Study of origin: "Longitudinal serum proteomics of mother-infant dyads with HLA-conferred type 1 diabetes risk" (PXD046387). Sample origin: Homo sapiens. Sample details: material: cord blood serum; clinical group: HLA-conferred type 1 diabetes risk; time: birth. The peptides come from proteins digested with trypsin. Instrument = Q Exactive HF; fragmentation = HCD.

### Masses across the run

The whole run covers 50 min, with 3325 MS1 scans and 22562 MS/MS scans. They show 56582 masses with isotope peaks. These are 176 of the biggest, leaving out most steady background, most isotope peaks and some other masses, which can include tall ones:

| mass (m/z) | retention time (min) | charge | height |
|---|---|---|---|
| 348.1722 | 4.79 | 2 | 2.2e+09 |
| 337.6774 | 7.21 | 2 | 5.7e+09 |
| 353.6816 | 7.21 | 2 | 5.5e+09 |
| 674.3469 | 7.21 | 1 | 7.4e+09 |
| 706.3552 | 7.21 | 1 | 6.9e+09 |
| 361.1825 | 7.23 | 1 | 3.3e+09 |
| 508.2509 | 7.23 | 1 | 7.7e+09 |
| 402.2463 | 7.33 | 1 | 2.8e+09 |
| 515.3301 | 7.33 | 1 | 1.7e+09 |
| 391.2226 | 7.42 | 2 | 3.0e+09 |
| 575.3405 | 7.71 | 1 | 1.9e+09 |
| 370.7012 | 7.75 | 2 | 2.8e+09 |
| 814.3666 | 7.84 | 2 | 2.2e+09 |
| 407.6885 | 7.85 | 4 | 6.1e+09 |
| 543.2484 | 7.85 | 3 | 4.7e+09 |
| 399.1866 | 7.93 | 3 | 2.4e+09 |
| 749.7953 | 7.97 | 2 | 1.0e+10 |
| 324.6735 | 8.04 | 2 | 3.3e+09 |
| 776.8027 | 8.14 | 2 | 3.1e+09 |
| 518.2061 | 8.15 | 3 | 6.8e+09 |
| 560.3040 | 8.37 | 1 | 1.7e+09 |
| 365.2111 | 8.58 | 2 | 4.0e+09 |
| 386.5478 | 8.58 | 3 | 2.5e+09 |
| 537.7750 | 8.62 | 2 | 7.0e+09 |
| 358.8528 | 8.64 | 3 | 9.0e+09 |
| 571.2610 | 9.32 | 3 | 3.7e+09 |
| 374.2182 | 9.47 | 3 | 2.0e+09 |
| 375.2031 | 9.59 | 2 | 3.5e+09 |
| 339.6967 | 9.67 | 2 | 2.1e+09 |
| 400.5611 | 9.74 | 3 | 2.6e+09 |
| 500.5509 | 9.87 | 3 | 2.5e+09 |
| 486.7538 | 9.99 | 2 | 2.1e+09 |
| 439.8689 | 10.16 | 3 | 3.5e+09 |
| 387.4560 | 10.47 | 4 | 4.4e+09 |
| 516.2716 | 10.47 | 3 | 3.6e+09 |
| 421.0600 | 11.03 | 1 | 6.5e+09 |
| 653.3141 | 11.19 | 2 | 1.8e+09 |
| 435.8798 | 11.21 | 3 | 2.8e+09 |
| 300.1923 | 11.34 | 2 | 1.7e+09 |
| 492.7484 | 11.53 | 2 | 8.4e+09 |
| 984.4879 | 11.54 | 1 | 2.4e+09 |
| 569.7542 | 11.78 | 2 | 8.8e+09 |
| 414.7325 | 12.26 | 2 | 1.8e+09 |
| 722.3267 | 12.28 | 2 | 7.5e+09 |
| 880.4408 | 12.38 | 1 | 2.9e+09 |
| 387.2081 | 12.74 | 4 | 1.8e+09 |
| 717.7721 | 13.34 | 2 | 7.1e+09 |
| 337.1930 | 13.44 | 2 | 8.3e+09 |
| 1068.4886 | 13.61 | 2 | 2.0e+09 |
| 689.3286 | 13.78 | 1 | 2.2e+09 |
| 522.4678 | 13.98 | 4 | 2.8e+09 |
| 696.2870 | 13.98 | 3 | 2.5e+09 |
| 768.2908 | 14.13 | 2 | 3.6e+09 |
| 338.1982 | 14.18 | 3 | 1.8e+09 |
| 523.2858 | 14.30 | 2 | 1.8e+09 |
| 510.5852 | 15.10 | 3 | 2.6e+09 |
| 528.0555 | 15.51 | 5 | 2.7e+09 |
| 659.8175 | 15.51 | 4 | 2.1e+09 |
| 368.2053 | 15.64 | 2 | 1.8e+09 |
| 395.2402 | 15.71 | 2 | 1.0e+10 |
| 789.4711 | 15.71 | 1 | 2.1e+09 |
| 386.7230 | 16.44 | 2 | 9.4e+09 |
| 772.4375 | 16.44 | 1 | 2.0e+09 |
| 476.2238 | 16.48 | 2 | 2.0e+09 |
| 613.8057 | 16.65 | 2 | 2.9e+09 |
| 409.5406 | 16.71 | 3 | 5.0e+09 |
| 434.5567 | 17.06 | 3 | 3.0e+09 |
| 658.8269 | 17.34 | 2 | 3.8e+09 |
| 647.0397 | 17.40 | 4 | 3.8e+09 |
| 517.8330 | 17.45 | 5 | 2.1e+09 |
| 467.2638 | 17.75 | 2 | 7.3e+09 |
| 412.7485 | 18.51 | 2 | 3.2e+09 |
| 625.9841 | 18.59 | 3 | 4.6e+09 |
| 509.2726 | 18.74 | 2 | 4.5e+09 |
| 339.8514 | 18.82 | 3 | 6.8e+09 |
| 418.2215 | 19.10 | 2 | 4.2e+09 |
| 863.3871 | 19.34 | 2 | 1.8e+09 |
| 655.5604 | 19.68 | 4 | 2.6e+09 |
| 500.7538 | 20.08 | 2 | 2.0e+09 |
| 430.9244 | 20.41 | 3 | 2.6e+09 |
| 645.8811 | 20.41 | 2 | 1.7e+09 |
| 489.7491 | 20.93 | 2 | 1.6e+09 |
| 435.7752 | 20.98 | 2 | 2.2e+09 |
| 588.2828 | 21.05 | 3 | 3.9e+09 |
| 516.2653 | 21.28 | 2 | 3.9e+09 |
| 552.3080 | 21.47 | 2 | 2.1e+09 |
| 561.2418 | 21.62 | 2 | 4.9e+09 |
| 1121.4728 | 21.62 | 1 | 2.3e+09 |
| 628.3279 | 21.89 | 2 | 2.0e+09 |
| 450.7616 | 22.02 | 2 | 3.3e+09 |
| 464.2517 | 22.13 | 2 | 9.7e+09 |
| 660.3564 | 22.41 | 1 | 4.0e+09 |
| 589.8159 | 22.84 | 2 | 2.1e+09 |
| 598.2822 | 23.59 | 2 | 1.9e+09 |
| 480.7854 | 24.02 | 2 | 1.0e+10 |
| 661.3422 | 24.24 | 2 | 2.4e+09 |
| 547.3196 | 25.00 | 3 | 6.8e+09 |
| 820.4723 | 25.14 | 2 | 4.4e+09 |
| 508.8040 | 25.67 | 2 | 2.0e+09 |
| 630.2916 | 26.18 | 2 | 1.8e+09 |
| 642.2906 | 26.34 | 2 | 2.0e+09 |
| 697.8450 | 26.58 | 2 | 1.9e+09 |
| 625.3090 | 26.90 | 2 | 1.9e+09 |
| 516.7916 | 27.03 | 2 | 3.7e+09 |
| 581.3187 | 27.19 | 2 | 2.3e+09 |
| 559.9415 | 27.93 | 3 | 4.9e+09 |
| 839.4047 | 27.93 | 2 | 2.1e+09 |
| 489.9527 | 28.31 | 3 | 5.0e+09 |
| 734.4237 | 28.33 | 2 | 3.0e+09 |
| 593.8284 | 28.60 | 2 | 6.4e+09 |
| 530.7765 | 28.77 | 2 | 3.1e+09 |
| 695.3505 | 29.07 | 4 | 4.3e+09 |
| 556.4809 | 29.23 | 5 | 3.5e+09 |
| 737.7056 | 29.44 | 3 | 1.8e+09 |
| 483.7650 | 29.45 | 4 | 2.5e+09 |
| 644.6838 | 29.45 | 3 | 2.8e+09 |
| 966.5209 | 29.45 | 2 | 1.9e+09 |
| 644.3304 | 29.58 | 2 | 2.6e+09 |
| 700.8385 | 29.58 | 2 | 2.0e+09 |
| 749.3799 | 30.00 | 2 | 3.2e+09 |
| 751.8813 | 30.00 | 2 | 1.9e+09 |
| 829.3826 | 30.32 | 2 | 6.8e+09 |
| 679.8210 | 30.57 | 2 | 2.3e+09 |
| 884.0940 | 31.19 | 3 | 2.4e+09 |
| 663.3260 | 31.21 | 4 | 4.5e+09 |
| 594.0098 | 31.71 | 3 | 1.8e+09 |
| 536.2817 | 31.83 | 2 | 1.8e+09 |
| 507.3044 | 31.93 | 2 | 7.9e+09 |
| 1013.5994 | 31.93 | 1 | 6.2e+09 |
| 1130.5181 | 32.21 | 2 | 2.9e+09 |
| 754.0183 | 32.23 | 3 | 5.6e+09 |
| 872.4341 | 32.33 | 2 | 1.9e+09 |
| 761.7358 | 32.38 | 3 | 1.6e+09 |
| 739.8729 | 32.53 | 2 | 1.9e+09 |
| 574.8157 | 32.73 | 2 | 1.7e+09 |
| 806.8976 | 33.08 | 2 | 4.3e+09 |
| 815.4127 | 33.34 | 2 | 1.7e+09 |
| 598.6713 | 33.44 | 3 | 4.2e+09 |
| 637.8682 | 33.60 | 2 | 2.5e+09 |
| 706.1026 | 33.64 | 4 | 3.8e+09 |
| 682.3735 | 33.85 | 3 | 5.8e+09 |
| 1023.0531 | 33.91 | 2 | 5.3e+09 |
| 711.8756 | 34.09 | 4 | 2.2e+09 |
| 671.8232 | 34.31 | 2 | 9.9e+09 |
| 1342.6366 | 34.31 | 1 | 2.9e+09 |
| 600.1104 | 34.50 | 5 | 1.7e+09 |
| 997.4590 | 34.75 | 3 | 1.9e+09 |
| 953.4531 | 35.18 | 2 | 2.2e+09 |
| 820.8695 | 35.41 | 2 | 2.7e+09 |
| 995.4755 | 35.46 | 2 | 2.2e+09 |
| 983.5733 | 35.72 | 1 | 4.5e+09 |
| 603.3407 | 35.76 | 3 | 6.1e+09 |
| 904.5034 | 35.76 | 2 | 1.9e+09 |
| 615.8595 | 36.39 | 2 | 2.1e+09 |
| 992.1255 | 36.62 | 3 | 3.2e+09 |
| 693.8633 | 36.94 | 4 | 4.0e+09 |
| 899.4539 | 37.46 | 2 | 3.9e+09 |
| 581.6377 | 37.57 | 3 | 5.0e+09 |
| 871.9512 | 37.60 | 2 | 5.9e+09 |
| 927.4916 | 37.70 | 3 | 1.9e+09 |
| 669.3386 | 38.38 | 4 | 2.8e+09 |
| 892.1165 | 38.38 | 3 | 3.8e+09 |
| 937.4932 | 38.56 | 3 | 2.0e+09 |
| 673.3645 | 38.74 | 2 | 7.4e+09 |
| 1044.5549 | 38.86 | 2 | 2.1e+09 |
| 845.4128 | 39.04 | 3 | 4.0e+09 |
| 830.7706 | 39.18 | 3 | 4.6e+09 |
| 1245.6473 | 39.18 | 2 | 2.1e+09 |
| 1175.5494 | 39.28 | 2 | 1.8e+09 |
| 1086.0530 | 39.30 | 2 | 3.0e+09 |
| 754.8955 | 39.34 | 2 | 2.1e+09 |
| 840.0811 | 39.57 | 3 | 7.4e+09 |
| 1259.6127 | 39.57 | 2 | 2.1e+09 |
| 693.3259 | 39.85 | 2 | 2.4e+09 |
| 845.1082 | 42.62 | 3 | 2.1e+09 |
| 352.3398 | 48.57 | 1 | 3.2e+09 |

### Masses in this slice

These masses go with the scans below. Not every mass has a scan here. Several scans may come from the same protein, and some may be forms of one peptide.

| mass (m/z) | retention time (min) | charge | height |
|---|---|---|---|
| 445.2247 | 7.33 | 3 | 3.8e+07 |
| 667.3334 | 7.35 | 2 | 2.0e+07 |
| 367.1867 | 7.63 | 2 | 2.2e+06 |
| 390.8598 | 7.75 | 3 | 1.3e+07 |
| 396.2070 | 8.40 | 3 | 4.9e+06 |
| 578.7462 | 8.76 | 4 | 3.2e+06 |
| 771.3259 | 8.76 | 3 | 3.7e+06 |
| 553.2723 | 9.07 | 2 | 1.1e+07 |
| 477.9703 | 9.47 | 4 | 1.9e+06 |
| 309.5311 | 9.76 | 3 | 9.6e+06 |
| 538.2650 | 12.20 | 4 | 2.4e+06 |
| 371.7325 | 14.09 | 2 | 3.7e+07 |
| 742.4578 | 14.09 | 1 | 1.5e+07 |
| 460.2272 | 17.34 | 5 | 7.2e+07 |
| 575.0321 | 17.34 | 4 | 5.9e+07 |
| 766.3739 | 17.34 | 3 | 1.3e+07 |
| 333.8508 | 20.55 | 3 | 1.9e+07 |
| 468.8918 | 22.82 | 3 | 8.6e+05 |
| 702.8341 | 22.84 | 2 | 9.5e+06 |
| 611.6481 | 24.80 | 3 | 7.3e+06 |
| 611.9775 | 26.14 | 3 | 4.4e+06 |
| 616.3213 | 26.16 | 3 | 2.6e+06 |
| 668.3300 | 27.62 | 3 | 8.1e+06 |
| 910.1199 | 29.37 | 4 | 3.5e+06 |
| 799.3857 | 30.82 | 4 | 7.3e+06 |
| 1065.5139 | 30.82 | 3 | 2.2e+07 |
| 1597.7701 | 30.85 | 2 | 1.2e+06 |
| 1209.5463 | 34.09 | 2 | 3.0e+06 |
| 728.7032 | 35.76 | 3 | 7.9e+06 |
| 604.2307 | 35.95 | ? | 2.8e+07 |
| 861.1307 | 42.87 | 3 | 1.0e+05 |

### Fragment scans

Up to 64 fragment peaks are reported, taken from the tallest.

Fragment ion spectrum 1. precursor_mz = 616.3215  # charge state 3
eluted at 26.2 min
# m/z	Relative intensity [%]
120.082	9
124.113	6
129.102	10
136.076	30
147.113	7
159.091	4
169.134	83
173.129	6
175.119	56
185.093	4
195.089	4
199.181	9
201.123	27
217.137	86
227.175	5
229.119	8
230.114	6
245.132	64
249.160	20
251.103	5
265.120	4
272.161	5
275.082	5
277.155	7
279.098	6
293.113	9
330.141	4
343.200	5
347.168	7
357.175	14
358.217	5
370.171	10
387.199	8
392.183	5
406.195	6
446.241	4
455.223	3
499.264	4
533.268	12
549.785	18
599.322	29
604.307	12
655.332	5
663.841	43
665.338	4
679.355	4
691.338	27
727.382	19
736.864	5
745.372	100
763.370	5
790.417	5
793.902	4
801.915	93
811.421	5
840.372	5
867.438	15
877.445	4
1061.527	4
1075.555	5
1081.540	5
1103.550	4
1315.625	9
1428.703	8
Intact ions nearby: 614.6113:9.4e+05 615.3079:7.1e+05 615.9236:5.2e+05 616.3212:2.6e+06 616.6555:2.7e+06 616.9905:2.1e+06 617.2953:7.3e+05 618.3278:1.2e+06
Peak labels: immonium Y at 136.076 | y1+ at 175.119 | internal PS at 185.093 | internal EV-CO at 201.123 | a2+ at 217.137 | internal EV at 229.119 | b2+ at 245.132 | internal IY-CO at 249.160 | internal YE-CO at 265.120 | internal IY at 277.155 | internal YE at 293.113 | b3+ at 358.217 | y3-NH3+ at 370.171 | y3+ at 387.199 | internal YEV at 392.183 | internal IYE at 406.195 | y10++ at 549.785 | y11++ at 599.322 | y12-NH3++ at 655.332 | y12++ at 663.841 | y7+ at 727.382 | y13-NH3++ at 736.864 | y13++ at 745.372 | y14++ at 801.915 | y15++ at 867.438 | y10-NH3+ at 1081.540 | b9-NH3+ at 1103.550
Top hit: LMIYEVSNR[Methyl]PSGVPDR
Probability correct: 75%
Other possibilities: none in contention
Source protein: Immunoglobulin lambda variable 2-18 (IGLV2-18, A0A075B6J9), if the peptide is right

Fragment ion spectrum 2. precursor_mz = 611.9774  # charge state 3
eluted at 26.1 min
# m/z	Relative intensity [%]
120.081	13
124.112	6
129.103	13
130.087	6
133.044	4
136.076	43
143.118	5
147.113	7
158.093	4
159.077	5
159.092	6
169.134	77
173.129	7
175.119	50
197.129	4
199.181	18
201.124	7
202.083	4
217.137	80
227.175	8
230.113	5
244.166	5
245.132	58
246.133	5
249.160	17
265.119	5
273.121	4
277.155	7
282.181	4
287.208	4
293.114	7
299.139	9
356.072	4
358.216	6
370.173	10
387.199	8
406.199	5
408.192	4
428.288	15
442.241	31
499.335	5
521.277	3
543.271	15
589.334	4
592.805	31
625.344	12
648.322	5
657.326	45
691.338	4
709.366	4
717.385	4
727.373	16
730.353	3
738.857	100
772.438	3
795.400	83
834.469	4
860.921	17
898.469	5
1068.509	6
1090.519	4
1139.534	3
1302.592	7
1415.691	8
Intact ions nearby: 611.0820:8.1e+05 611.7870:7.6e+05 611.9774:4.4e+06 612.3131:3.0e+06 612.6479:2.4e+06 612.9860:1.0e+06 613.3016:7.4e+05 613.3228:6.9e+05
Peak labels: immonium Y at 136.076 | y1-NH3+ at 158.093 | internal VP-CO at 169.134 | y1+ at 175.119 | internal VP at 197.129 | a2+ at 217.137 | b2+ at 245.132 | internal IY-CO at 249.160 | internal YE-CO at 265.119 | y2-NH3+ at 273.121 | internal IY at 277.155 | internal YE at 293.114 | b3+ at 358.216 | y3-NH3+ at 370.173 | y3+ at 387.199 | internal IYE at 406.199 | internal MIY at 408.192 | y8++ at 442.241 | b4+ at 521.277 | y10++ at 543.271 | y11++ at 592.805 | y12-H2O++ at 648.322 | y12++ at 657.326 | y7-H2O+ at 709.366 | y7+ at 727.373 | y13++ at 738.857 | y14++ at 795.400 | y15++ at 860.921 | y10-NH3+ at 1068.509 | b9-NH3+ at 1090.519
Top hit: LMIYEVSN[Deamidated]RPSGVPDR
Probability correct: 98%
Other possibilities: none in contention
Source protein: Immunoglobulin lambda variable 2-18 (IGLV2-18, A0A075B6J9)

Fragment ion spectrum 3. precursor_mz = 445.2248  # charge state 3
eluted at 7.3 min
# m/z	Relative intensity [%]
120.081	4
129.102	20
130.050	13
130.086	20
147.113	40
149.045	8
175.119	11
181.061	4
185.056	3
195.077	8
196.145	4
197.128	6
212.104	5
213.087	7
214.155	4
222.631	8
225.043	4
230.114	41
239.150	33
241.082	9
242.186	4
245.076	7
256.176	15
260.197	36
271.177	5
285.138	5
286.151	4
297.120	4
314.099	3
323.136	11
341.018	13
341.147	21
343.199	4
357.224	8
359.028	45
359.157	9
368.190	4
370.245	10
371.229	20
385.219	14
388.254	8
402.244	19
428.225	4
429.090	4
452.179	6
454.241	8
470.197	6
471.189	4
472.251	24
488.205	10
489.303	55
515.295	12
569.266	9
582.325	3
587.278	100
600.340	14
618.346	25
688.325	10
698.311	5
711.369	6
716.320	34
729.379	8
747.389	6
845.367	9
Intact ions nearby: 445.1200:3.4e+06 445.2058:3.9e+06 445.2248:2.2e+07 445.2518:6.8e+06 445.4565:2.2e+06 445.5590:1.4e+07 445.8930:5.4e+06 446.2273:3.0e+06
Peak labels: y1-H2O+ at 129.102 | y1-NH3+ at 130.086 | y1+ at 147.113 | internal TQ-H2O at 212.104 | internal TQ at 230.114 | b2-NH3+ at 239.150 | y2-H2O+ at 242.186 | internal DE at 245.076 | b2+ at 256.176 | y2+ at 260.197 | b5-H2O++ at 285.138 | internal RE at 286.151 | internal ETQ-H2O at 341.147 | internal TQI at 343.199 | a3+ at 357.224 | internal ETQ at 359.157 | b3-NH3+ at 368.190 | y3-H2O+ at 370.245 | y3-NH3+ at 371.229 | b3+ at 385.219 | y3+ at 388.254 | b4-H2O+ at 454.241 | b4+ at 472.251 | y4+ at 489.303 | b5-H2O+ at 569.266 | b5+ at 587.278 | y5-H2O+ at 600.340 | y5+ at 618.346 | a6+ at 688.325 | b6-H2O+ at 698.311 | b6+ at 716.320 | y6-H2O+ at 729.379 | y6+ at 747.389 | b7+ at 845.367
Top hit: VRESDEETQIK
Probability correct: 99%
Other possibilities: none in contention
Source protein: Apolipoprotein B-100 (APOB, P04114)

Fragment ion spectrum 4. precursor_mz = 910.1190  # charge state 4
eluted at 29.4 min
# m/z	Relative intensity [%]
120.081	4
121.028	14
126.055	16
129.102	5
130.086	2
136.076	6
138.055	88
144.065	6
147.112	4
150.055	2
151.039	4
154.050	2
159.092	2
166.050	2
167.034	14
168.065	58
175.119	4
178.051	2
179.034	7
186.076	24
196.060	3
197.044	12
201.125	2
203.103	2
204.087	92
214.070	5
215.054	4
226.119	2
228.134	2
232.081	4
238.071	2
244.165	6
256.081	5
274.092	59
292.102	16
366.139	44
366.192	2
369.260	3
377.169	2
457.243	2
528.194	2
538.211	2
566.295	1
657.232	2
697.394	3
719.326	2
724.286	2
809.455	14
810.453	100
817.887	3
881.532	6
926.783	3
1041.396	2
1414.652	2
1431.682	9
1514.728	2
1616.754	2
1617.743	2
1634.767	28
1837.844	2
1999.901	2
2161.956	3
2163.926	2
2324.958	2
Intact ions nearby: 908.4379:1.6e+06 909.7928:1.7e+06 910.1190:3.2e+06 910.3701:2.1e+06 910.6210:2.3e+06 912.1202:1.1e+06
Peak labels: immonium F at 120.081 | y1-H2O+ at 129.102 | y1-NH3+ at 130.086 | immonium Y at 136.076 | ox HexNAc fragment at 138.055 | ox HexNAc fragment at 144.065 | y1+ at 147.112 | ox HexNAc-2H2O at 168.065 | ox HexNAc-H2O at 186.076 | ox HexNAc at 204.087 | b2+ at 228.134 | ox NeuAc-H2O at 274.092 | ox NeuAc at 292.102 | ox HexHexNAc at 366.139 | y3+ at 457.243 | ox Hex2HexNAc at 528.194 | ox HexHexNAcNeuAc at 657.232 | Y1++ at 817.887 | Y0+ at 1431.682 | Y1+ at 1634.767 | Y2+ at 1837.844 | Y3+ at 1999.901 | Y4+ at 2161.956
Top hit: LNAENN[Glycan:HexNAc4Hex5NeuAc2]ATFYFK as its M+1 isotope
Probability correct: 90%
Other possibilities: none in contention
Source protein: Kininogen-1 (KNG1, P01042)

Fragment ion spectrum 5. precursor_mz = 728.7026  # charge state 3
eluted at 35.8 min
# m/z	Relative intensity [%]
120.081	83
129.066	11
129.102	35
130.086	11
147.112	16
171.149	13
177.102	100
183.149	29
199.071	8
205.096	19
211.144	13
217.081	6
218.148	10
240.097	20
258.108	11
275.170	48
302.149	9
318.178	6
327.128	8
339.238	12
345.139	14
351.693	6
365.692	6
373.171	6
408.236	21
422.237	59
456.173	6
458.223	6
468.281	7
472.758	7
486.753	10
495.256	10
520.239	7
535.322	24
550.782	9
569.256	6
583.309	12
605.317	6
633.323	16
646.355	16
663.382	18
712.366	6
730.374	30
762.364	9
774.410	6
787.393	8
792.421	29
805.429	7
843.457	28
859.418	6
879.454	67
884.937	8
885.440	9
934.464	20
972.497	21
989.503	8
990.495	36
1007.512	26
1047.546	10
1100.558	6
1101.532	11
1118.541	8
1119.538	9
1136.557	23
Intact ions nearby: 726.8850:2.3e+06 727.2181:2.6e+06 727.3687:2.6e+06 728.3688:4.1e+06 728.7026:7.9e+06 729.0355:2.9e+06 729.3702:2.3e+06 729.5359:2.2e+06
Peak labels: immonium F at 120.081 | internal GA at 129.066 | y1-H2O+ at 129.102 | y1-NH3+ at 130.086 | y1+ at 147.112 | a2+ at 177.102 | internal PI-CO at 183.149 | internal SE-H2O at 199.071 | b2+ at 205.096 | internal PI at 211.144 | internal SE at 217.081 | y2+ at 218.148 | internal EQ-H2O at 240.097 | internal EQ at 258.108 | y3+ at 275.170 | b3+ at 302.149 | internal LFG at 318.178 | internal EQS-H2O at 327.128 | internal PIK at 339.238 | internal EQS at 345.139 | internal KED at 373.171 | y4+ at 422.237 | internal LEQS at 458.223 | internal PIKE at 468.281 | y9-H2O++ at 495.256 | internal KEDF at 520.239 | y5+ at 535.322 | internal PIKED at 583.309 | y6-NH3+ at 646.355 | y6+ at 663.382 | internal PIKEDF at 730.374 | y7-H2O+ at 774.410 | b7+ at 787.393 | y7+ at 792.421 | y8+ at 879.454 | y15++ at 884.937 | y15++ iso1 at 885.440 | b8+ at 934.464 | y9-H2O+ at 989.503 | y9+ at 1007.512 | b9+ at 1047.546 | y10-H2O+ at 1118.541 | y10-H2O+ iso1 at 1119.538 | y10+ at 1136.557
Top hit: GFPIKEDFLEQSEQLFGAK as its M+1 isotope
Probability correct: 90%
Other possibilities: none in contention
Source protein: Alpha-2-antiplasmin (SERPINF2, P08697)

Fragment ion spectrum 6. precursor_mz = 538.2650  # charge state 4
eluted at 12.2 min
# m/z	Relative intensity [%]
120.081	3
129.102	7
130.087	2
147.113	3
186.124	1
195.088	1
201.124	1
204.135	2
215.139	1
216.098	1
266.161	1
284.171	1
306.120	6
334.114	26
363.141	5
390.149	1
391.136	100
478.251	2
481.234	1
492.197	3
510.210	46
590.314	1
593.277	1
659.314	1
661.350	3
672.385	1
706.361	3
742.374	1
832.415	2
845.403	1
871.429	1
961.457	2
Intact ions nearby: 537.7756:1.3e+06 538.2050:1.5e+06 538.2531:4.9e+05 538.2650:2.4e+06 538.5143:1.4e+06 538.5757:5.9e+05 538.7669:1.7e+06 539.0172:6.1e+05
Peak labels: y1-H2O+ at 129.102 | y1-NH3+ at 130.087 | y1+ at 147.113 | y2-H2O+ at 266.161 | y2+ at 284.171 | y4+ at 478.251 | y5+ at 593.277 | y6+ at 706.361
Top hit: KLDDDLEHQGGHVLDHGHK
Probability correct: 90%
Other possibilities: none in contention
Source protein: Kininogen-1 (KNG1, P01042)

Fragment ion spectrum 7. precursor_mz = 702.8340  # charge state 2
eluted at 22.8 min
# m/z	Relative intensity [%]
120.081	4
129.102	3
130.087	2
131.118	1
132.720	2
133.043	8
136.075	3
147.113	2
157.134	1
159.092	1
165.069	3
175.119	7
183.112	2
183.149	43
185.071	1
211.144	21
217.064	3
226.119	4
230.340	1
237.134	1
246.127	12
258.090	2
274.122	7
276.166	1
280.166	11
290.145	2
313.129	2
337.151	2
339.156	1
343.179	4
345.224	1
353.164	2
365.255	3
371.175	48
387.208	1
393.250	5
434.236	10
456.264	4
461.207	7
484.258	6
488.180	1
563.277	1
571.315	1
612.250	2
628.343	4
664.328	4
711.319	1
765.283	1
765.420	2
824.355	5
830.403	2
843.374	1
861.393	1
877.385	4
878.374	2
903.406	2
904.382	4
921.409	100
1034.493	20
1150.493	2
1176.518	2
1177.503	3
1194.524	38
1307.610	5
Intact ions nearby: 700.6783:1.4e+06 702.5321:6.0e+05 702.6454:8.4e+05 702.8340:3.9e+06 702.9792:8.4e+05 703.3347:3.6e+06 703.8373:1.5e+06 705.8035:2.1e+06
Peak labels: immonium C(cam) at 133.043 | y1+ at 175.119 | a2+ at 183.149 | b2+ at 211.144 | internal IC[Carbamidomethyl]-CO at 246.127 | internal PC[Carbamidomethyl] at 258.090 | internal IC[Carbamidomethyl] at 274.122 | y2+ at 276.166 | a3+ at 343.179 | b3-H2O+ at 353.164 | b3+ at 371.175 | internal IC[Carbamidomethyl]L at 387.208 | y4+ at 434.236 | a4+ at 456.264 | y8++ at 461.207 | b4+ at 484.258 | internal PC[Carbamidomethyl]TE at 488.180 | y5+ at 563.277 | y6+ at 664.328 | y7+ at 824.355 | y8-H2O+ at 903.406 | y8-NH3+ at 904.382 | y8+ at 921.409 | y9+ at 1034.493 | y10-H2O+ at 1176.518 | y10-NH3+ at 1177.503 | y10+ at 1194.524 | y11+ at 1307.610
Top hit: PIC[Carbamidomethyl]LPC[Carbamidomethyl]TEGTTR
Probability correct: 99%
Other possibilities: none in contention
Source protein: Complement factor B (CFB, P00751)

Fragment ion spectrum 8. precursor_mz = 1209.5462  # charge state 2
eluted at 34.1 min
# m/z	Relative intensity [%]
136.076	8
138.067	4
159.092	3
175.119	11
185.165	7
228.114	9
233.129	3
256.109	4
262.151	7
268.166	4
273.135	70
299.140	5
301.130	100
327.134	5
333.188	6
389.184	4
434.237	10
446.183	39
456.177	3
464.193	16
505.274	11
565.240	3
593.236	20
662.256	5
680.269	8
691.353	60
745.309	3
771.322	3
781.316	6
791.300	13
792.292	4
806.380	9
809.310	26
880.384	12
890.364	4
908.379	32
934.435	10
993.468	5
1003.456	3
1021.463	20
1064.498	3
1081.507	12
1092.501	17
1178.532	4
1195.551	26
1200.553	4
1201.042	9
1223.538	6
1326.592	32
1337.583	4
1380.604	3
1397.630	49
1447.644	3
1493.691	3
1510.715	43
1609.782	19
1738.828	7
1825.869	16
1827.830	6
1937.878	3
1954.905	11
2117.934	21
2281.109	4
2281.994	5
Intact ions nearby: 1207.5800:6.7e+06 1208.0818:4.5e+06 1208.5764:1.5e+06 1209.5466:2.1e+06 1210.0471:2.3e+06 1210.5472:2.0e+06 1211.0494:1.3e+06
Peak labels: immonium Y at 136.076 | immonium W at 159.092 | y1+ at 175.119 | y2+ at 262.151 | a2+ at 273.135 | internal YY-CO at 299.140 | b2+ at 301.130 | internal YY at 327.134 | y3+ at 333.188 | y4+ at 434.237 | b3-H2O+ at 446.183 | internal YYE at 456.177 | b3+ at 464.193 | y5+ at 505.274 | a4+ at 565.240 | b4+ at 593.236 | b5-H2O+ at 662.256 | b5+ at 680.269 | y6+ at 691.353 | a6+ at 781.316 | b6-H2O+ at 791.300 | y7+ at 806.380 | b6+ at 809.310 | a7+ at 880.384 | b7-H2O+ at 890.364 | b7+ at 908.379 | y8+ at 934.435 | a8+ at 993.468 | b8-H2O+ at 1003.456 | b8+ at 1021.463 | y9+ at 1081.507 | b9+ at 1092.501 | y10-NH3+ at 1178.532 | y10+ at 1195.551 | parent-NH3++ at 1201.042 | b10+ at 1223.538 | y11+ at 1326.592 | b11+ at 1337.583 | y12-NH3+ at 1380.604 | y12+ at 1397.630 | y13-NH3+ at 1493.691 | y13+ at 1510.715 | y14+ at 1609.782 | y15+ at 1738.828 | y16+ at 1825.869 | y17-NH3+ at 1937.878 | y17+ at 1954.905
Top hit: HYYESEVLAMNFQDWATASR
Probability correct: 99%
Other possibilities: none in contention
Source protein: Corticosteroid-binding globulin (SERPINA6, P08185)

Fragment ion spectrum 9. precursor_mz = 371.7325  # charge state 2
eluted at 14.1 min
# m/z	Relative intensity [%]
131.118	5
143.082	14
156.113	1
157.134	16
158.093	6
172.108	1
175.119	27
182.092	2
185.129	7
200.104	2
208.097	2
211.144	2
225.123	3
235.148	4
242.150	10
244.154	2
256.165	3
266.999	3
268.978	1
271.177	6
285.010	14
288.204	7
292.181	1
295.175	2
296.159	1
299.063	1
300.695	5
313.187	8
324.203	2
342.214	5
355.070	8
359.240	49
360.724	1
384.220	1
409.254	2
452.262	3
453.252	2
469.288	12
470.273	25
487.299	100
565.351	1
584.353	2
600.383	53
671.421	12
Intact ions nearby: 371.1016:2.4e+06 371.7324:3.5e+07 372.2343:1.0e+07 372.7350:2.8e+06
Peak labels: b2+ at 143.082 | internal AI-CO at 157.134 | y1-NH3+ at 158.093 | internal QA-CO at 172.108 | y1+ at 175.119 | internal AI at 185.129 | internal QA at 200.104 | internal IQ at 242.150 | y4++ at 244.154 | b3+ at 256.165 | y2-NH3+ at 271.177 | y2+ at 288.204 | y5-NH3++ at 292.181 | y5++ at 300.695 | internal AIQ at 313.187 | y3-NH3+ at 342.214 | y3+ at 359.240 | y4-H2O+ at 469.288 | y4-NH3+ at 470.273 | y4+ at 487.299 | y5+ at 600.383 | y6+ at 671.421
Top hit: AAIQALR
Probability correct: 99%
Other possibilities: none in contention
Source protein: Apolipoprotein B-100 (APOB, P04114) (or a close relative)

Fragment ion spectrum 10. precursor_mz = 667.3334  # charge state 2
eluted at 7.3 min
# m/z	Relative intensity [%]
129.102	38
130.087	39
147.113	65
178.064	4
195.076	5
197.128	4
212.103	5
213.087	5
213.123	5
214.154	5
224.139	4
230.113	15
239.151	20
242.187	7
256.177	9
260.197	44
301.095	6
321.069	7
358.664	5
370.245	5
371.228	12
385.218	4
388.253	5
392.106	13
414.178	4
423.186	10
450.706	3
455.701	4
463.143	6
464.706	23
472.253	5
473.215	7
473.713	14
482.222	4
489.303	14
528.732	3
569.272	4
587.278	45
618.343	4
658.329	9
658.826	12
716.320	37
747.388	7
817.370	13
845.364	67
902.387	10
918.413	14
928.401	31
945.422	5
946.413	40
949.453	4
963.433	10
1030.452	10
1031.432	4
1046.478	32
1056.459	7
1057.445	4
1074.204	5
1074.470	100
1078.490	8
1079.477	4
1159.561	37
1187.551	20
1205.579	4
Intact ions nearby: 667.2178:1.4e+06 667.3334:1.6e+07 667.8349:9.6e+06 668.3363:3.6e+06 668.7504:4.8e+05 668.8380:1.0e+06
Same neutral mass as scan 3, at another charge and at about the same time. The peaks in common include scan 3's b6+, b7+, y1+, y2+, y3+, y4+, y5+ and y6+.
Peak labels: y1-H2O+ at 129.102 | y1-NH3+ at 130.087 | y1+ at 147.113 | internal TQ-H2O at 212.103 | internal TQ at 230.113 | b2-NH3+ at 239.151 | y2-H2O+ at 242.187 | b2+ at 256.177 | y2+ at 260.197 | b6++ at 358.664 | y3-H2O+ at 370.245 | y3-NH3+ at 371.228 | b3+ at 385.218 | y3+ at 388.253 | b7-H2O++ at 414.178 | b7++ at 423.186 | b8-H2O++ at 464.706 | b4+ at 472.253 | b8++ at 473.713 | y4+ at 489.303 | b9-H2O++ at 528.732 | b5-H2O+ at 569.272 | b5+ at 587.278 | y5+ at 618.343 | parent-H2O++ at 658.329 | parent-NH3++ at 658.826 | b6+ at 716.320 | y6+ at 747.388 | a7+ at 817.370 | b7+ at 845.364 | a8+ at 918.413 | b8-H2O+ at 928.401 | b8+ at 946.413 | y8+ at 949.453 | a9+ at 1046.478 | b9-H2O+ at 1056.459 | b9-NH3+ at 1057.445 | b9+ at 1074.470 | y9+ at 1078.490 | a10+ at 1159.561 | b10+ at 1187.551
Top hit: VRESDEETQIK
Probability correct: 99%
Other possibilities: none in contention
Source protein: Apolipoprotein B-100 (APOB, P04114)

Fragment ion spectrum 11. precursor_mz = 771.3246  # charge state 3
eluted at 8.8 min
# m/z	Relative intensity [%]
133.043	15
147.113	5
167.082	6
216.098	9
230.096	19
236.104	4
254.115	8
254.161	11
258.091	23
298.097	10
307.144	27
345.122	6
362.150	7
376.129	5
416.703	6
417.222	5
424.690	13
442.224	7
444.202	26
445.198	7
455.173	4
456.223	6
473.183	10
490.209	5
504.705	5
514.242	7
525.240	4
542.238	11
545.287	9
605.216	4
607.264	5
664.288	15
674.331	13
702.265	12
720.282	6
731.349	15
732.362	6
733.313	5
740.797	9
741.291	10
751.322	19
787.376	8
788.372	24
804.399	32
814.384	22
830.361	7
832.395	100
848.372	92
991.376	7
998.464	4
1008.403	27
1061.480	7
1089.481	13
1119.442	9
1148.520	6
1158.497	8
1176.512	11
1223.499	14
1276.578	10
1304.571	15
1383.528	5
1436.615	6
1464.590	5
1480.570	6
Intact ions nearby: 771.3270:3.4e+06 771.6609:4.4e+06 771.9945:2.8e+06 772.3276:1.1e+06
Peak labels: immonium C(cam) at 133.043 | y1+ at 147.113 | internal SQ at 216.098 | internal PC[Carbamidomethyl]-CO at 230.096 | b2+ at 254.161 | internal PC[Carbamidomethyl] at 258.091 | internal HC[Carbamidomethyl] at 298.097 | y2+ at 307.144 | internal PC[Carbamidomethyl]S at 345.122 | internal C[Carbamidomethyl]SQ at 376.129 | b7++ at 416.703 | b3+ at 417.222 | y7++ at 424.690 | y3+ at 444.202 | b8-H2O++ at 456.223 | internal PC[Carbamidomethyl]SQ at 473.183 | y8++ at 504.705 | internal PSGYH at 542.238 | b4+ at 545.287 | y4+ at 607.264 | y5+ at 664.288 | b5+ at 674.331 | internal PSGYHC[Carbamidomethyl] at 702.265 | b6+ at 731.349 | y6-H2O+ at 733.313 | y12++ at 740.797 | y6+ at 751.322 | a7+ at 804.399 | b7-H2O+ at 814.384 | y7-H2O+ at 830.361 | b7+ at 832.395 | y7+ at 848.372 | y8-NH3+ at 991.376 | y8+ at 1008.403 | a9+ at 1061.480 | b9+ at 1089.481 | y9-NH3+ at 1119.442 | a10+ at 1148.520 | b10-H2O+ at 1158.497 | b10+ at 1176.512 | y10+ at 1223.499 | a11+ at 1276.578 | b11+ at 1304.571 | y11+ at 1383.528 | a12+ at 1436.615 | b12+ at 1464.590 | y12+ at 1480.570
Top hit: RPYQEGTPC[Carbamidomethyl]SQC[Carbamidomethyl]PSGYHC[Carbamidomethyl]K
Probability correct: 99%
Other possibilities: none in contention
Source protein: Peptidase inhibitor 16 (PI16, Q6UXB8)

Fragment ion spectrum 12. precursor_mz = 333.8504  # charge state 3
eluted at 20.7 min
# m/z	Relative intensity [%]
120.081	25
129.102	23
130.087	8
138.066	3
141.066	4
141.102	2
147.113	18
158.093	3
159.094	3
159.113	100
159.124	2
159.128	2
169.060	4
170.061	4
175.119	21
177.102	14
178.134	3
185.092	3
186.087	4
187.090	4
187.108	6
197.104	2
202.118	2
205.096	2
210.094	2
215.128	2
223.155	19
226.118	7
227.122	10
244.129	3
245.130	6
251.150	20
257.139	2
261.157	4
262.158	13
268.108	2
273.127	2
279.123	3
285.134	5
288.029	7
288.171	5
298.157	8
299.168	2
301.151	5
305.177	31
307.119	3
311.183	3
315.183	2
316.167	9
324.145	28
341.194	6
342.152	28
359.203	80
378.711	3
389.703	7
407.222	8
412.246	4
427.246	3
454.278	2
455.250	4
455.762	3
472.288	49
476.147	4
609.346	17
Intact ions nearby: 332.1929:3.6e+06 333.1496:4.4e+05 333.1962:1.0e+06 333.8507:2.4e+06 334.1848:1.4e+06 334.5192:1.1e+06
Peak labels: immonium F at 120.081 | y1-NH3+ at 158.093 | a2+ at 159.113 | y1+ at 175.119 | internal GF-CO at 177.102 | internal PS at 185.092 | b2+ at 187.108 | internal GF at 205.096 | internal HL-CO at 223.155 | b3-H2O+ at 226.118 | b3+ at 244.129 | internal HL at 251.150 | internal FH-CO at 257.139 | internal FH at 285.134 | y5++ at 305.177 | y3-H2O+ at 341.194 | y3+ at 359.203 | y6++ at 378.711 | y7++ at 407.222 | y4-H2O+ at 454.278 | y4+ at 472.288 | y5+ at 609.346
Top hit: SVGFHLPSR
Probability correct: 99%
Other possibilities: none in contention
Source protein: Apolipoprotein B-100 (APOB, P04114)

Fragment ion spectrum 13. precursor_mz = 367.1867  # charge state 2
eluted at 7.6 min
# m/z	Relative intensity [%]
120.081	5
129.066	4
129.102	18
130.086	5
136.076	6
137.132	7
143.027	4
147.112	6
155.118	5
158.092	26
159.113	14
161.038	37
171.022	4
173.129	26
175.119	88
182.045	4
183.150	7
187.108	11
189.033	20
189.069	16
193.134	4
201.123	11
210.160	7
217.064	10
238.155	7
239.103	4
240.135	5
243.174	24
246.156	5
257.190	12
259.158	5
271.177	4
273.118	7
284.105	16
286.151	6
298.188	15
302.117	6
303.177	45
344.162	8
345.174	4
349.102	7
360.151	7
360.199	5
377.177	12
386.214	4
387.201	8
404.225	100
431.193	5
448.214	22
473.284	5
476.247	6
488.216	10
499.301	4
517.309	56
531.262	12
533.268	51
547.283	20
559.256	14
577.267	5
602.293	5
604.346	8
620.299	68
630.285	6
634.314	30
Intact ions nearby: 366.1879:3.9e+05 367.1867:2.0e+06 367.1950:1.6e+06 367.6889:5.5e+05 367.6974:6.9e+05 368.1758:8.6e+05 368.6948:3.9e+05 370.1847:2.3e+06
Peak labels: internal GA at 129.066 | y1-NH3+ at 158.092 | y1+ at 175.119 | a2+ at 189.069 | b2+ at 217.064 | y2+ at 246.156 | y5++ at 259.158 | y3-NH3+ at 286.151 | y3+ at 303.177 | y4-H2O+ at 386.214 | y4-NH3+ at 387.201 | y4+ at 404.225 | b4+ at 431.193 | b5+ at 488.216 | y5-H2O+ at 499.301 | y5+ at 517.309 | a6+ at 531.262 | b6+ at 559.256
Top hit: M[Oxidation]S[Dehydrated]LTGAR
Probability correct: 90%
Other possibilities: none in contention
Source protein: Peptidase inhibitor 16 (PI16, Q6UXB8)

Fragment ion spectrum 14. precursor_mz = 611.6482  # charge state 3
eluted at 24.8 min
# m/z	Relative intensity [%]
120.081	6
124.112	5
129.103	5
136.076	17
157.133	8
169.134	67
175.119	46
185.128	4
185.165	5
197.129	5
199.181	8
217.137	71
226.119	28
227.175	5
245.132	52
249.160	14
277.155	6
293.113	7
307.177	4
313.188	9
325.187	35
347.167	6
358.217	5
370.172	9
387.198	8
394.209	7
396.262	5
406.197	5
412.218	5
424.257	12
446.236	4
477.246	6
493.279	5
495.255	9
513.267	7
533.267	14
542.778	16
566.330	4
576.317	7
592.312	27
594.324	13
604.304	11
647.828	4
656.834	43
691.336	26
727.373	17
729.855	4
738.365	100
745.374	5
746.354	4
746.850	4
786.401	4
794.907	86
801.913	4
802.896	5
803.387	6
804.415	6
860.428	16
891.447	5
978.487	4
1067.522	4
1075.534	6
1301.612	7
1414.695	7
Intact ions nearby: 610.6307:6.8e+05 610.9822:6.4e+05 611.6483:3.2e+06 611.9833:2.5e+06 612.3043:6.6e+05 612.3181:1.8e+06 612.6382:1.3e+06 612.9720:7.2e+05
Compared with scan 2, the neutral mass is about 0.99 Da lighter. The peaks in common include scan 2's b2+, b3+, y1+, y3+ and y7+. Moved by the same mass, divided by the ion's charge: scan 2's y10++ to 542.778, y11++ to 592.312, y12++ to 656.834, y13++ to 738.365, y14++ to 794.907.
Peak labels: immonium Y at 136.076 | internal VP-CO at 169.134 | y1+ at 175.119 | internal VP at 197.129 | a2+ at 217.137 | b2+ at 245.132 | internal IY-CO at 249.160 | internal IY at 277.155 | internal YE at 293.113 | b3+ at 358.217 | y3-NH3+ at 370.172 | y3+ at 387.198 | internal IYE at 406.197 | y10++ at 542.778 | y11++ at 592.312 | y12-H2O++ at 647.828 | y12++ at 656.834 | y7+ at 727.373 | y13-NH3++ at 729.855 | y13++ at 738.365 | y14-NH3++ at 786.401 | y14++ at 794.907 | y15++ at 860.428 | y10-NH3+ at 1067.522
Top hit: LMIYEVSNRPSGVPDR
Probability correct: 99%
Other possibilities: none in contention
Source protein: Immunoglobulin lambda variable 2-18 (IGLV2-18, A0A075B6J9)

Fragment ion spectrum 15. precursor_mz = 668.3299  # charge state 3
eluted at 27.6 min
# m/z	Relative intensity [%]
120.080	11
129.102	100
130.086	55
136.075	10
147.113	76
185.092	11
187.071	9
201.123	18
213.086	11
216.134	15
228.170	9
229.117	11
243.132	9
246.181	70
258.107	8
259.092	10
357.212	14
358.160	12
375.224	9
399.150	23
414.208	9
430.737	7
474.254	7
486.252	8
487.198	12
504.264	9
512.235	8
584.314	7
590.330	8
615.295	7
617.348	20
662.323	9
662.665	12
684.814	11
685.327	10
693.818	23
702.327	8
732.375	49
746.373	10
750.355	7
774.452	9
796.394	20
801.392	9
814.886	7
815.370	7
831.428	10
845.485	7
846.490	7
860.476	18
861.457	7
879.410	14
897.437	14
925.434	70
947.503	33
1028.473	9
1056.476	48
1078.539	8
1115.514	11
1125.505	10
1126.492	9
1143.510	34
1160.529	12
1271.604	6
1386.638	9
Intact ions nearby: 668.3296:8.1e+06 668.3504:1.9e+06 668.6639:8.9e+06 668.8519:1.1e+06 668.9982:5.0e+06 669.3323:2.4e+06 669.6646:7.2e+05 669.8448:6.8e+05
Peak labels: y1-H2O+ at 129.102 | y1-NH3+ at 130.086 | y1+ at 147.113 | a2+ at 185.092 | internal EG at 187.071 | internal DL-CO at 201.123 | b2+ at 213.086 | internal SK at 216.134 | y2-H2O+ at 228.170 | internal DL at 229.117 | internal LE at 243.132 | y2+ at 246.181 | internal QE at 258.107 | internal EE at 259.092 | y3-H2O+ at 357.212 | internal DLE at 358.160 | y3+ at 375.224 | b4+ at 399.150 | internal RQE at 414.208 | y7++ at 430.737 | y8++ at 474.254 | y4-H2O+ at 486.252 | y4+ at 504.264 | b5+ at 512.235 | y5+ at 617.348 | parent-H2O+++ at 662.323 | b12-H2O++ at 684.814 | b12++ at 693.818 | y6+ at 732.375 | y12++ at 746.373 | b13++ at 750.355 | b7+ at 796.394 | b14++ at 814.886 | y14++ at 831.428 | y7+ at 860.476 | b15++ at 879.410 | a8+ at 897.437 | b8+ at 925.434 | y8+ at 947.503 | b9+ at 1056.476 | y9+ at 1078.539 | a10+ at 1115.514 | b10-H2O+ at 1125.505 | b10-NH3+ at 1126.492 | b10+ at 1143.510 | b11+ at 1271.604 | b12+ at 1386.638
Top hit: ET[Dehydrated]EGLRQEMSKDLEEVK
Probability correct: 35%
Other possibilities: ETE[Dehydrated]GLRQEMSKDLEEVK 30%; E[Dehydrated]TEGLRQEMSKDLEEVK 25%
Source protein: Apolipoprotein A-I (APOA1, P02647)

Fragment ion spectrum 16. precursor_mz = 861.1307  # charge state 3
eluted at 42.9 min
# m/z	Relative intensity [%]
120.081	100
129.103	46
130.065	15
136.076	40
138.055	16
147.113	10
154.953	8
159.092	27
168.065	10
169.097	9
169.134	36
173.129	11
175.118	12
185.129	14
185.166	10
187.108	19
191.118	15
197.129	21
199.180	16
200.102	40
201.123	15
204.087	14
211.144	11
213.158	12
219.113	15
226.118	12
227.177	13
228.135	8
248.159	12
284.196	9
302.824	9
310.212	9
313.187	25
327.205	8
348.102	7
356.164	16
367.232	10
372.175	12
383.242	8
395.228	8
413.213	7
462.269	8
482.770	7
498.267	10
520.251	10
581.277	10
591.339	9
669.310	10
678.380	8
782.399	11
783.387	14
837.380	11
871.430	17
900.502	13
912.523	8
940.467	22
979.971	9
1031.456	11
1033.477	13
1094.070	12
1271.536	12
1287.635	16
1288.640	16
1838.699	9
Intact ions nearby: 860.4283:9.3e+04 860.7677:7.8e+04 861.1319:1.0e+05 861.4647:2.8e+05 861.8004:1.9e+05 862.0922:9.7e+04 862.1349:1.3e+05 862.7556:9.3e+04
Peak labels: immonium F at 120.081 | y1-H2O+ at 129.103 | immonium Y at 136.076 | y1+ at 147.113 | y2+ at 248.159 | internal GLL at 284.196 | internal LPV at 310.212 | a4+ at 367.232 | internal LEE at 372.175 | b4+ at 395.228 | internal SFKV at 462.269 | b6+ at 591.339 | y5+ at 669.310 | y6+ at 782.399 | b17++ at 900.502 | y8+ at 940.467 | y19++ at 1094.070 | y11+ at 1287.635 | y11+ iso1 at 1288.640
Top hit: Q[Ammonia-loss]GLLPVLESFKVSFLSALEEYTK
Probability correct: 35%
Other possibilities: none in contention
Source protein: Apolipoprotein A-I (APOA1, P02647), if the peptide is right

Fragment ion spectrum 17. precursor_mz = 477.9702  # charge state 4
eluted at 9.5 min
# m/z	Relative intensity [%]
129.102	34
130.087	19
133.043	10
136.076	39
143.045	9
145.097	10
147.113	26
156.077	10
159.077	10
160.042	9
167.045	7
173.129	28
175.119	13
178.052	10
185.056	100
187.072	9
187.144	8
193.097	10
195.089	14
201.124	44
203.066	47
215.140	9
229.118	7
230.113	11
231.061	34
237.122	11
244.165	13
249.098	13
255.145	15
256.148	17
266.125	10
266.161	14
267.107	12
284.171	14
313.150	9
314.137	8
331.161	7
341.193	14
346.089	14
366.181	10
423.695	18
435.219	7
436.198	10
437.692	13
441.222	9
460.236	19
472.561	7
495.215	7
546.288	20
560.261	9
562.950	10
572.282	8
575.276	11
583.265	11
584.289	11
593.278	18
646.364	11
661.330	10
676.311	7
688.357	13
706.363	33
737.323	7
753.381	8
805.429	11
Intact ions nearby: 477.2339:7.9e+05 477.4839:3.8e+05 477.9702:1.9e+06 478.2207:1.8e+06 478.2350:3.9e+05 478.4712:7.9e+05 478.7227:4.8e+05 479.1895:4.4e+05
Relative to scan 6, the neutral mass is about 241.18 Da lighter. Recurring here: that scan's y1+, y2+, y5+ and y6+.
Peak labels: y1-H2O+ at 129.102 | y1-NH3+ at 130.087 | y1+ at 147.113 | a2+ at 203.066 | b2+ at 231.061 | y2-H2O+ at 266.161 | y2+ at 284.171 | y3+ at 341.193 | b3+ at 346.089 | y12+++ at 441.222 | y11-NH3++ at 584.289 | y5+ at 593.278 | y12++ at 661.330 | y6-H2O+ at 688.357 | y6+ at 706.363 | y7+ at 805.429
Top hit: DDDLEHQGGHVLDHGHK
Probability correct: 99%
Other possibilities: none in contention
Source protein: Kininogen-1 (KNG1, P01042)

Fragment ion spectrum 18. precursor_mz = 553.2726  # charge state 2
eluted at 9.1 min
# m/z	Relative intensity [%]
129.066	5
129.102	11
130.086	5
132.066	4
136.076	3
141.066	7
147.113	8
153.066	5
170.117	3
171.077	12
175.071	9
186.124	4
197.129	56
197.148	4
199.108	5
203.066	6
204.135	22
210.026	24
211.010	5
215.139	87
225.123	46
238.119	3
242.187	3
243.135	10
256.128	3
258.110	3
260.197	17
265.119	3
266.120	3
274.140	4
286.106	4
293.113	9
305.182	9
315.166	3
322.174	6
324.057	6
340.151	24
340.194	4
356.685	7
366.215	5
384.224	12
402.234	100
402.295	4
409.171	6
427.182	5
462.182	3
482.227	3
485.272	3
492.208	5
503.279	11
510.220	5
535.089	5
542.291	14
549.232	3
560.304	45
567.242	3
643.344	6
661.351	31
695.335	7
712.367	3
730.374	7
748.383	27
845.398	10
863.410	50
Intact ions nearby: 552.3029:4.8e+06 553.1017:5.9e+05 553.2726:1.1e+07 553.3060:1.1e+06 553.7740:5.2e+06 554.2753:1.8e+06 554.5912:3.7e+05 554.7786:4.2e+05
Peak labels: y1-H2O+ at 129.102 | y1-NH3+ at 130.086 | y1+ at 147.113 | internal DS-CO at 175.071 | y2-H2O+ at 186.124 | internal TP at 199.108 | internal DS at 203.066 | y2+ at 204.135 | a2+ at 215.139 | b2-H2O+ at 225.123 | internal GTP-H2O at 238.119 | b2+ at 243.135 | internal GTP at 256.128 | y3+ at 305.182 | y7-H2O++ at 322.174 | b3-H2O+ at 340.151 | y4-H2O+ at 384.224 | y4+ at 402.234 | b4-H2O+ at 427.182 | y5-H2O+ at 485.272 | y5+ at 503.279 | y6-H2O+ at 542.291 | y6+ at 560.304 | y7-H2O+ at 643.344 | y7+ at 661.351 | y8-H2O+ at 730.374 | y8+ at 748.383 | y9-H2O+ at 845.398 | y9+ at 863.410
Top hit: ELDSTGTPTGK
Probability correct: 99%
Other possibilities: none in contention
Source protein: Cadherin-5 (CDH5, P33151)

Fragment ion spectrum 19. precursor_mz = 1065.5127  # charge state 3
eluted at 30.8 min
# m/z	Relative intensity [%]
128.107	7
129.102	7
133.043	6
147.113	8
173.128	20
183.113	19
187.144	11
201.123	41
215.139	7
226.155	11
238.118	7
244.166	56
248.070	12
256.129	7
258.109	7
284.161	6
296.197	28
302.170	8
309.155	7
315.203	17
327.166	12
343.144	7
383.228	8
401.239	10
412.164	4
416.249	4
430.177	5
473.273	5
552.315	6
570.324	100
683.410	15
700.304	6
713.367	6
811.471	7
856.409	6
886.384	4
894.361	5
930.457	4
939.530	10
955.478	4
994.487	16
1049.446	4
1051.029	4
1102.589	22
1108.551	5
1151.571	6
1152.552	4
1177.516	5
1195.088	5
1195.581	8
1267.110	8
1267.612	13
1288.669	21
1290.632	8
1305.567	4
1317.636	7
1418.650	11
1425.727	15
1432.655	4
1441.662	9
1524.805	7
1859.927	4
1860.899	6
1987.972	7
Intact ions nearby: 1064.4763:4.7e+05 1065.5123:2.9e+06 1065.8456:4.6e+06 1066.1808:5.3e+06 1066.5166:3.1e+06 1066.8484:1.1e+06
Peak labels: y1-H2O+ at 129.102 | immonium C(cam) at 133.043 | y1+ at 147.113 | a2+ at 173.128 | b2-H2O+ at 183.113 | internal TI-CO at 187.144 | b2+ at 201.123 | internal TI at 215.139 | y2-H2O+ at 226.155 | internal PGT-H2O at 238.118 | y2+ at 244.166 | internal SC[Carbamidomethyl] at 248.070 | internal PGT at 256.129 | internal TIS-H2O at 284.161 | b3-H2O+ at 296.197 | internal TIS at 302.170 | y3+ at 315.203 | internal PGTA at 327.166 | b4-H2O+ at 383.228 | b4+ at 401.239 | y4+ at 416.249 | y5+ at 473.273 | y6-H2O+ at 552.315 | y6+ at 570.324 | y7+ at 683.410 | y12++ at 713.367 | y8+ at 811.471 | y16++ at 930.457 | y9+ at 939.530 | y18++ at 994.487 | y19++ at 1051.029 | y10+ at 1102.589 | y21++ at 1151.571 | y22++ at 1195.088 | y22++ iso1 at 1195.581 | y24++ at 1267.110 | y24++ iso1 at 1267.612 | y11+ at 1288.669 | y25++ at 1317.636 | y12+ at 1425.727 | y27-NH3++ at 1432.655 | y13+ at 1524.805 | y18+ at 1987.972
Top hit: VTISC[Carbamidomethyl]TGSSSNIGAGYDVHWYQQLPGTAPK
Probability correct: 99%
Other possibilities: none in contention
Source protein: Immunoglobulin lambda variable 1-40 (IGLV1-40, P01703)

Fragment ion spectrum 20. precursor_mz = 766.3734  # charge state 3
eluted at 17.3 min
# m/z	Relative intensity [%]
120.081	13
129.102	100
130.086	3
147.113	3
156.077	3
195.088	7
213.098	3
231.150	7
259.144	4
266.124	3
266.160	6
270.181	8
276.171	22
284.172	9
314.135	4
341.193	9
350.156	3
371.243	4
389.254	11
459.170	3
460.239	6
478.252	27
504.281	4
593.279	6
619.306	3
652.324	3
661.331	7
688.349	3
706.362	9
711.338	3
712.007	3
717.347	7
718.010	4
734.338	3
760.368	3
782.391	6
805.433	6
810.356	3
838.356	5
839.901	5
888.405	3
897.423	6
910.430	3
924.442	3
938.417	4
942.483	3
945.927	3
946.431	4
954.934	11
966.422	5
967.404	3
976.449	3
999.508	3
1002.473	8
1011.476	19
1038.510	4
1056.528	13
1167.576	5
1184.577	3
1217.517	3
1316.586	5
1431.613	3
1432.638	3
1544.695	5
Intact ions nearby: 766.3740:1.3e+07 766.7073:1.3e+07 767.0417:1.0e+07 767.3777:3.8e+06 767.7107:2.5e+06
Against scan 6, this peptide measures about 147.07 Da heavier. Recurring here: that scan's y1+, y2+, y4+, y5+ and y6+.
Peak labels: immonium F at 120.081 | y1-H2O+ at 129.102 | y1-NH3+ at 130.086 | y1+ at 147.113 | internal GH at 195.088 | b2-NH3+ at 259.144 | internal HQ at 266.124 | y2-H2O+ at 266.160 | b2+ at 276.171 | y2+ at 284.172 | y3+ at 341.193 | b3-H2O+ at 371.243 | b3+ at 389.254 | internal LDDD at 459.170 | y4-H2O+ at 460.239 | y4+ at 478.252 | b4+ at 504.281 | y5+ at 593.279 | b5+ at 619.306 | y12-H2O++ at 652.324 | y12++ at 661.331 | y6-H2O+ at 688.349 | y6+ at 706.362 | y13-NH3++ at 717.347 | b6+ at 734.338 | parent-H2O+++ at 760.368 | y14++ at 782.391 | y7+ at 805.433 | y15++ at 839.901 | y16-H2O++ at 888.405 | y16++ at 897.423 | b16++ at 910.430 | y8+ at 942.483 | y17-H2O++ at 945.927 | y17-NH3++ at 946.431 | y17++ at 954.934 | b8+ at 976.449 | y9+ at 999.508 | y18-H2O++ at 1002.473 | y18++ at 1011.476 | y10-H2O+ at 1038.510 | y10+ at 1056.528 | y11-NH3+ at 1167.576 | y11+ at 1184.577
Top hit: FKLDDDLEHQGGHVLDHGHK
Probability correct: 99%
Other possibilities: none in contention
Source protein: Kininogen-1 (KNG1, P01042)

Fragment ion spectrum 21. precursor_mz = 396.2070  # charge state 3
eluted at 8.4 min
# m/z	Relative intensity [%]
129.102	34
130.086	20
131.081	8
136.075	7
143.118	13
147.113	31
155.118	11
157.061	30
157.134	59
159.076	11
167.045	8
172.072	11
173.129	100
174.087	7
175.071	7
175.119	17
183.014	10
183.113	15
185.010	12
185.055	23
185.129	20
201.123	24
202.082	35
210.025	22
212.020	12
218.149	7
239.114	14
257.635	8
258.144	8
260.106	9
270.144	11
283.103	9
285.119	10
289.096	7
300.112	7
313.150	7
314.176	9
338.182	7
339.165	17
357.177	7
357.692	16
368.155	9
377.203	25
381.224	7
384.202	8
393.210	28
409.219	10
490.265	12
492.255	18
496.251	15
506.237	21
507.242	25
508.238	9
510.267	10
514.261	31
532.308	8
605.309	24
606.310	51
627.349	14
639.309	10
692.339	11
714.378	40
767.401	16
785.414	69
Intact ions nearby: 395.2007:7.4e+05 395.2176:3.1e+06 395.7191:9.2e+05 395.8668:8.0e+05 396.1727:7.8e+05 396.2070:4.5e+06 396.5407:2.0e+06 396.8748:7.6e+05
Peak labels: y1-H2O+ at 129.102 | y1-NH3+ at 130.086 | y1+ at 147.113 | a2+ at 174.087 | b2-NH3+ at 185.055 | b2+ at 202.082 | y4++ at 257.635 | y2-H2O+ at 258.144 | b3-H2O+ at 285.119 | y5++ at 314.176 | internal SLH at 338.182 | y6++ at 357.692 | internal HTE at 368.155 | y3+ at 377.203 | y7-H2O++ at 384.202 | y7++ at 393.210 | internal ASLH at 409.219 | y4-H2O+ at 496.251 | y4+ at 514.261 | y5+ at 627.349 | y6+ at 714.378 | y7-H2O+ at 767.401 | y7+ at 785.414
Top hit: SNTVASLHTEK
Probability correct: 99%
Other possibilities: none in contention
Source protein: Apolipoprotein B-100 (APOB, P04114)

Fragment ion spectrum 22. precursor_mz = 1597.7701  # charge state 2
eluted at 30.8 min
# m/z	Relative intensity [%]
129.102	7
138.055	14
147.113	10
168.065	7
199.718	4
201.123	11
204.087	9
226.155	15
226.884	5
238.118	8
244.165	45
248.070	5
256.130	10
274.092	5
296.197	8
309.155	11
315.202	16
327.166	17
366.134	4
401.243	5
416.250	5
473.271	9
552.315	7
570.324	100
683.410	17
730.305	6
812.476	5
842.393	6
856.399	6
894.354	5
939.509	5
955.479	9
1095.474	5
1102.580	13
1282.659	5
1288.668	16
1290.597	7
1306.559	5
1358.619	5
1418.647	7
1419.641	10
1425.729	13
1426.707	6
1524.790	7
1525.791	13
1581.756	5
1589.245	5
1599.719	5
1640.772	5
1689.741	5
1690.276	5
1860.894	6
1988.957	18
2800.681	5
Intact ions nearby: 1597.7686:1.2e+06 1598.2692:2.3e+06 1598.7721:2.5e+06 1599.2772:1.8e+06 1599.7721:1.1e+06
Same neutral mass as scan 19, at another charge and at about the same time. The peaks in common include scan 19's y4+, y5+, y6+, y7+, y10+, y11+, y12+ and y13+.
Peak labels: y1-H2O+ at 129.102 | y1+ at 147.113 | b2+ at 201.123 | y2-H2O+ at 226.155 | internal PGT-H2O at 238.118 | y2+ at 244.165 | internal SC[Carbamidomethyl] at 248.070 | internal PGT at 256.130 | b3-H2O+ at 296.197 | y3+ at 315.202 | internal PGTA at 327.166 | b4+ at 401.243 | y4+ at 416.250 | y5+ at 473.271 | y6-H2O+ at 552.315 | y6+ at 570.324 | y7+ at 683.410 | y10+ at 1102.580 | y11+ at 1288.668 | y12+ at 1425.729 | y13+ at 1524.790 | y13+ iso1 at 1525.791 | parent-NH3++ at 1589.245
Top hit: VTISC[Carbamidomethyl]TGSSSNIGAGYDVHWYQQLPGTAPK
Probability correct: 90%
Other possibilities: none in contention
Source protein: Immunoglobulin lambda variable 1-40 (IGLV1-40, P01703)

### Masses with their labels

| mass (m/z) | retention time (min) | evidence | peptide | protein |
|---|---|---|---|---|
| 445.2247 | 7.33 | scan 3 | VRESDEETQIK | APOB |
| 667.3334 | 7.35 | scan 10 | VRESDEETQIK | APOB |
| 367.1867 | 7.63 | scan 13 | M[Oxidation]S[Dehydrated]LTGAR | PI16 |
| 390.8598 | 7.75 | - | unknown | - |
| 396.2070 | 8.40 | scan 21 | SNTVASLHTEK | APOB |
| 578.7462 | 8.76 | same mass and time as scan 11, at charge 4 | RPYQEGTPC[Carbamidomethyl]SQC[Carbamidomethyl]PSGYHC[Carbamidomethyl]K | PI16 |
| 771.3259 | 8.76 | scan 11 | RPYQEGTPC[Carbamidomethyl]SQC[Carbamidomethyl]PSGYHC[Carbamidomethyl]K | PI16 |
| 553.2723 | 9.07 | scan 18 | ELDSTGTPTGK | CDH5 |
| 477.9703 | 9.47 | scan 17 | DDDLEHQGGHVLDHGHK | KNG1 |
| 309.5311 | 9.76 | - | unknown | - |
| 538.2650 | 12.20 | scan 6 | KLDDDLEHQGGHVLDHGHK | KNG1 |
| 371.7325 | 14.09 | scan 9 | AAIQALR | APOB (or a close relative) |
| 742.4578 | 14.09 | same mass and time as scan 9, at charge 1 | AAIQALR | APOB (or a close relative) |
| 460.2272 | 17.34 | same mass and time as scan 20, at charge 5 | FKLDDDLEHQGGHVLDHGHK | KNG1 |
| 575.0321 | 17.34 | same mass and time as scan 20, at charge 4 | FKLDDDLEHQGGHVLDHGHK | KNG1 |
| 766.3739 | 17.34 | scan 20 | FKLDDDLEHQGGHVLDHGHK | KNG1 |
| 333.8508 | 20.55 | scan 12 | SVGFHLPSR | APOB |
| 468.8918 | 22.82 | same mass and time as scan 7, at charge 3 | PIC[Carbamidomethyl]LPC[Carbamidomethyl]TEGTTR | CFB |
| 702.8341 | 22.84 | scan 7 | PIC[Carbamidomethyl]LPC[Carbamidomethyl]TEGTTR | CFB |
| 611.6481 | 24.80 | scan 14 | LMIYEVSNRPSGVPDR | IGLV2-18 |
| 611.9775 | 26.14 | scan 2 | LMIYEVSN[Deamidated]RPSGVPDR | IGLV2-18 |
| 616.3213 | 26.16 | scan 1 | LMIYEVSNR[Methyl]PSGVPDR (uncertain) | IGLV2-18, if the peptide is right |
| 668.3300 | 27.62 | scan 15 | ET[Dehydrated]EGLRQEMSKDLEEVK (site uncertain) | APOA1 |
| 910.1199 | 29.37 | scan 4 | LNAENN[Glycan:HexNAc4Hex5NeuAc2]ATFYFK as its M+1 isotope | KNG1 |
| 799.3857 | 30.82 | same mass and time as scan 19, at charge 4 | VTISC[Carbamidomethyl]TGSSSNIGAGYDVHWYQQLPGTAPK | IGLV1-40 |
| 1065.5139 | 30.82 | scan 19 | VTISC[Carbamidomethyl]TGSSSNIGAGYDVHWYQQLPGTAPK | IGLV1-40 |
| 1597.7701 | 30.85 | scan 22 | VTISC[Carbamidomethyl]TGSSSNIGAGYDVHWYQQLPGTAPK | IGLV1-40 |
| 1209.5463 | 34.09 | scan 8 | HYYESEVLAMNFQDWATASR | SERPINA6 |
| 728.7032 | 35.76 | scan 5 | GFPIKEDFLEQSEQLFGAK as its M+1 isotope | SERPINF2 |
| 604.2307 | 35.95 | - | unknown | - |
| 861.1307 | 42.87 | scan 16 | Q[Ammonia-loss]GLLPVLESFKVSFLSALEEYTK (only a guess) | APOA1, if the peptide is right |

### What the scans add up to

- Scans 3, 9, 10, 12 and 21: 4 peptides of Apolipoprotein B-100 (APOB, P04114). These scans cover residues 526-532, 1325-1333, 2854-2864 and 4045-4055 of its 4563 residues. 1 of the peptides could also come from a close relative.
- Scans 4, 6, 17 and 20: 4 peptides of Kininogen-1 (KNG1, P01042). These scans cover residues 289-300 and 477-496 of its 644 residues.
- Scans 11 and 13: 2 peptides of Peptidase inhibitor 16 (PI16, Q6UXB8). These scans cover residues 175-193 and 341-347 of its 463 residues.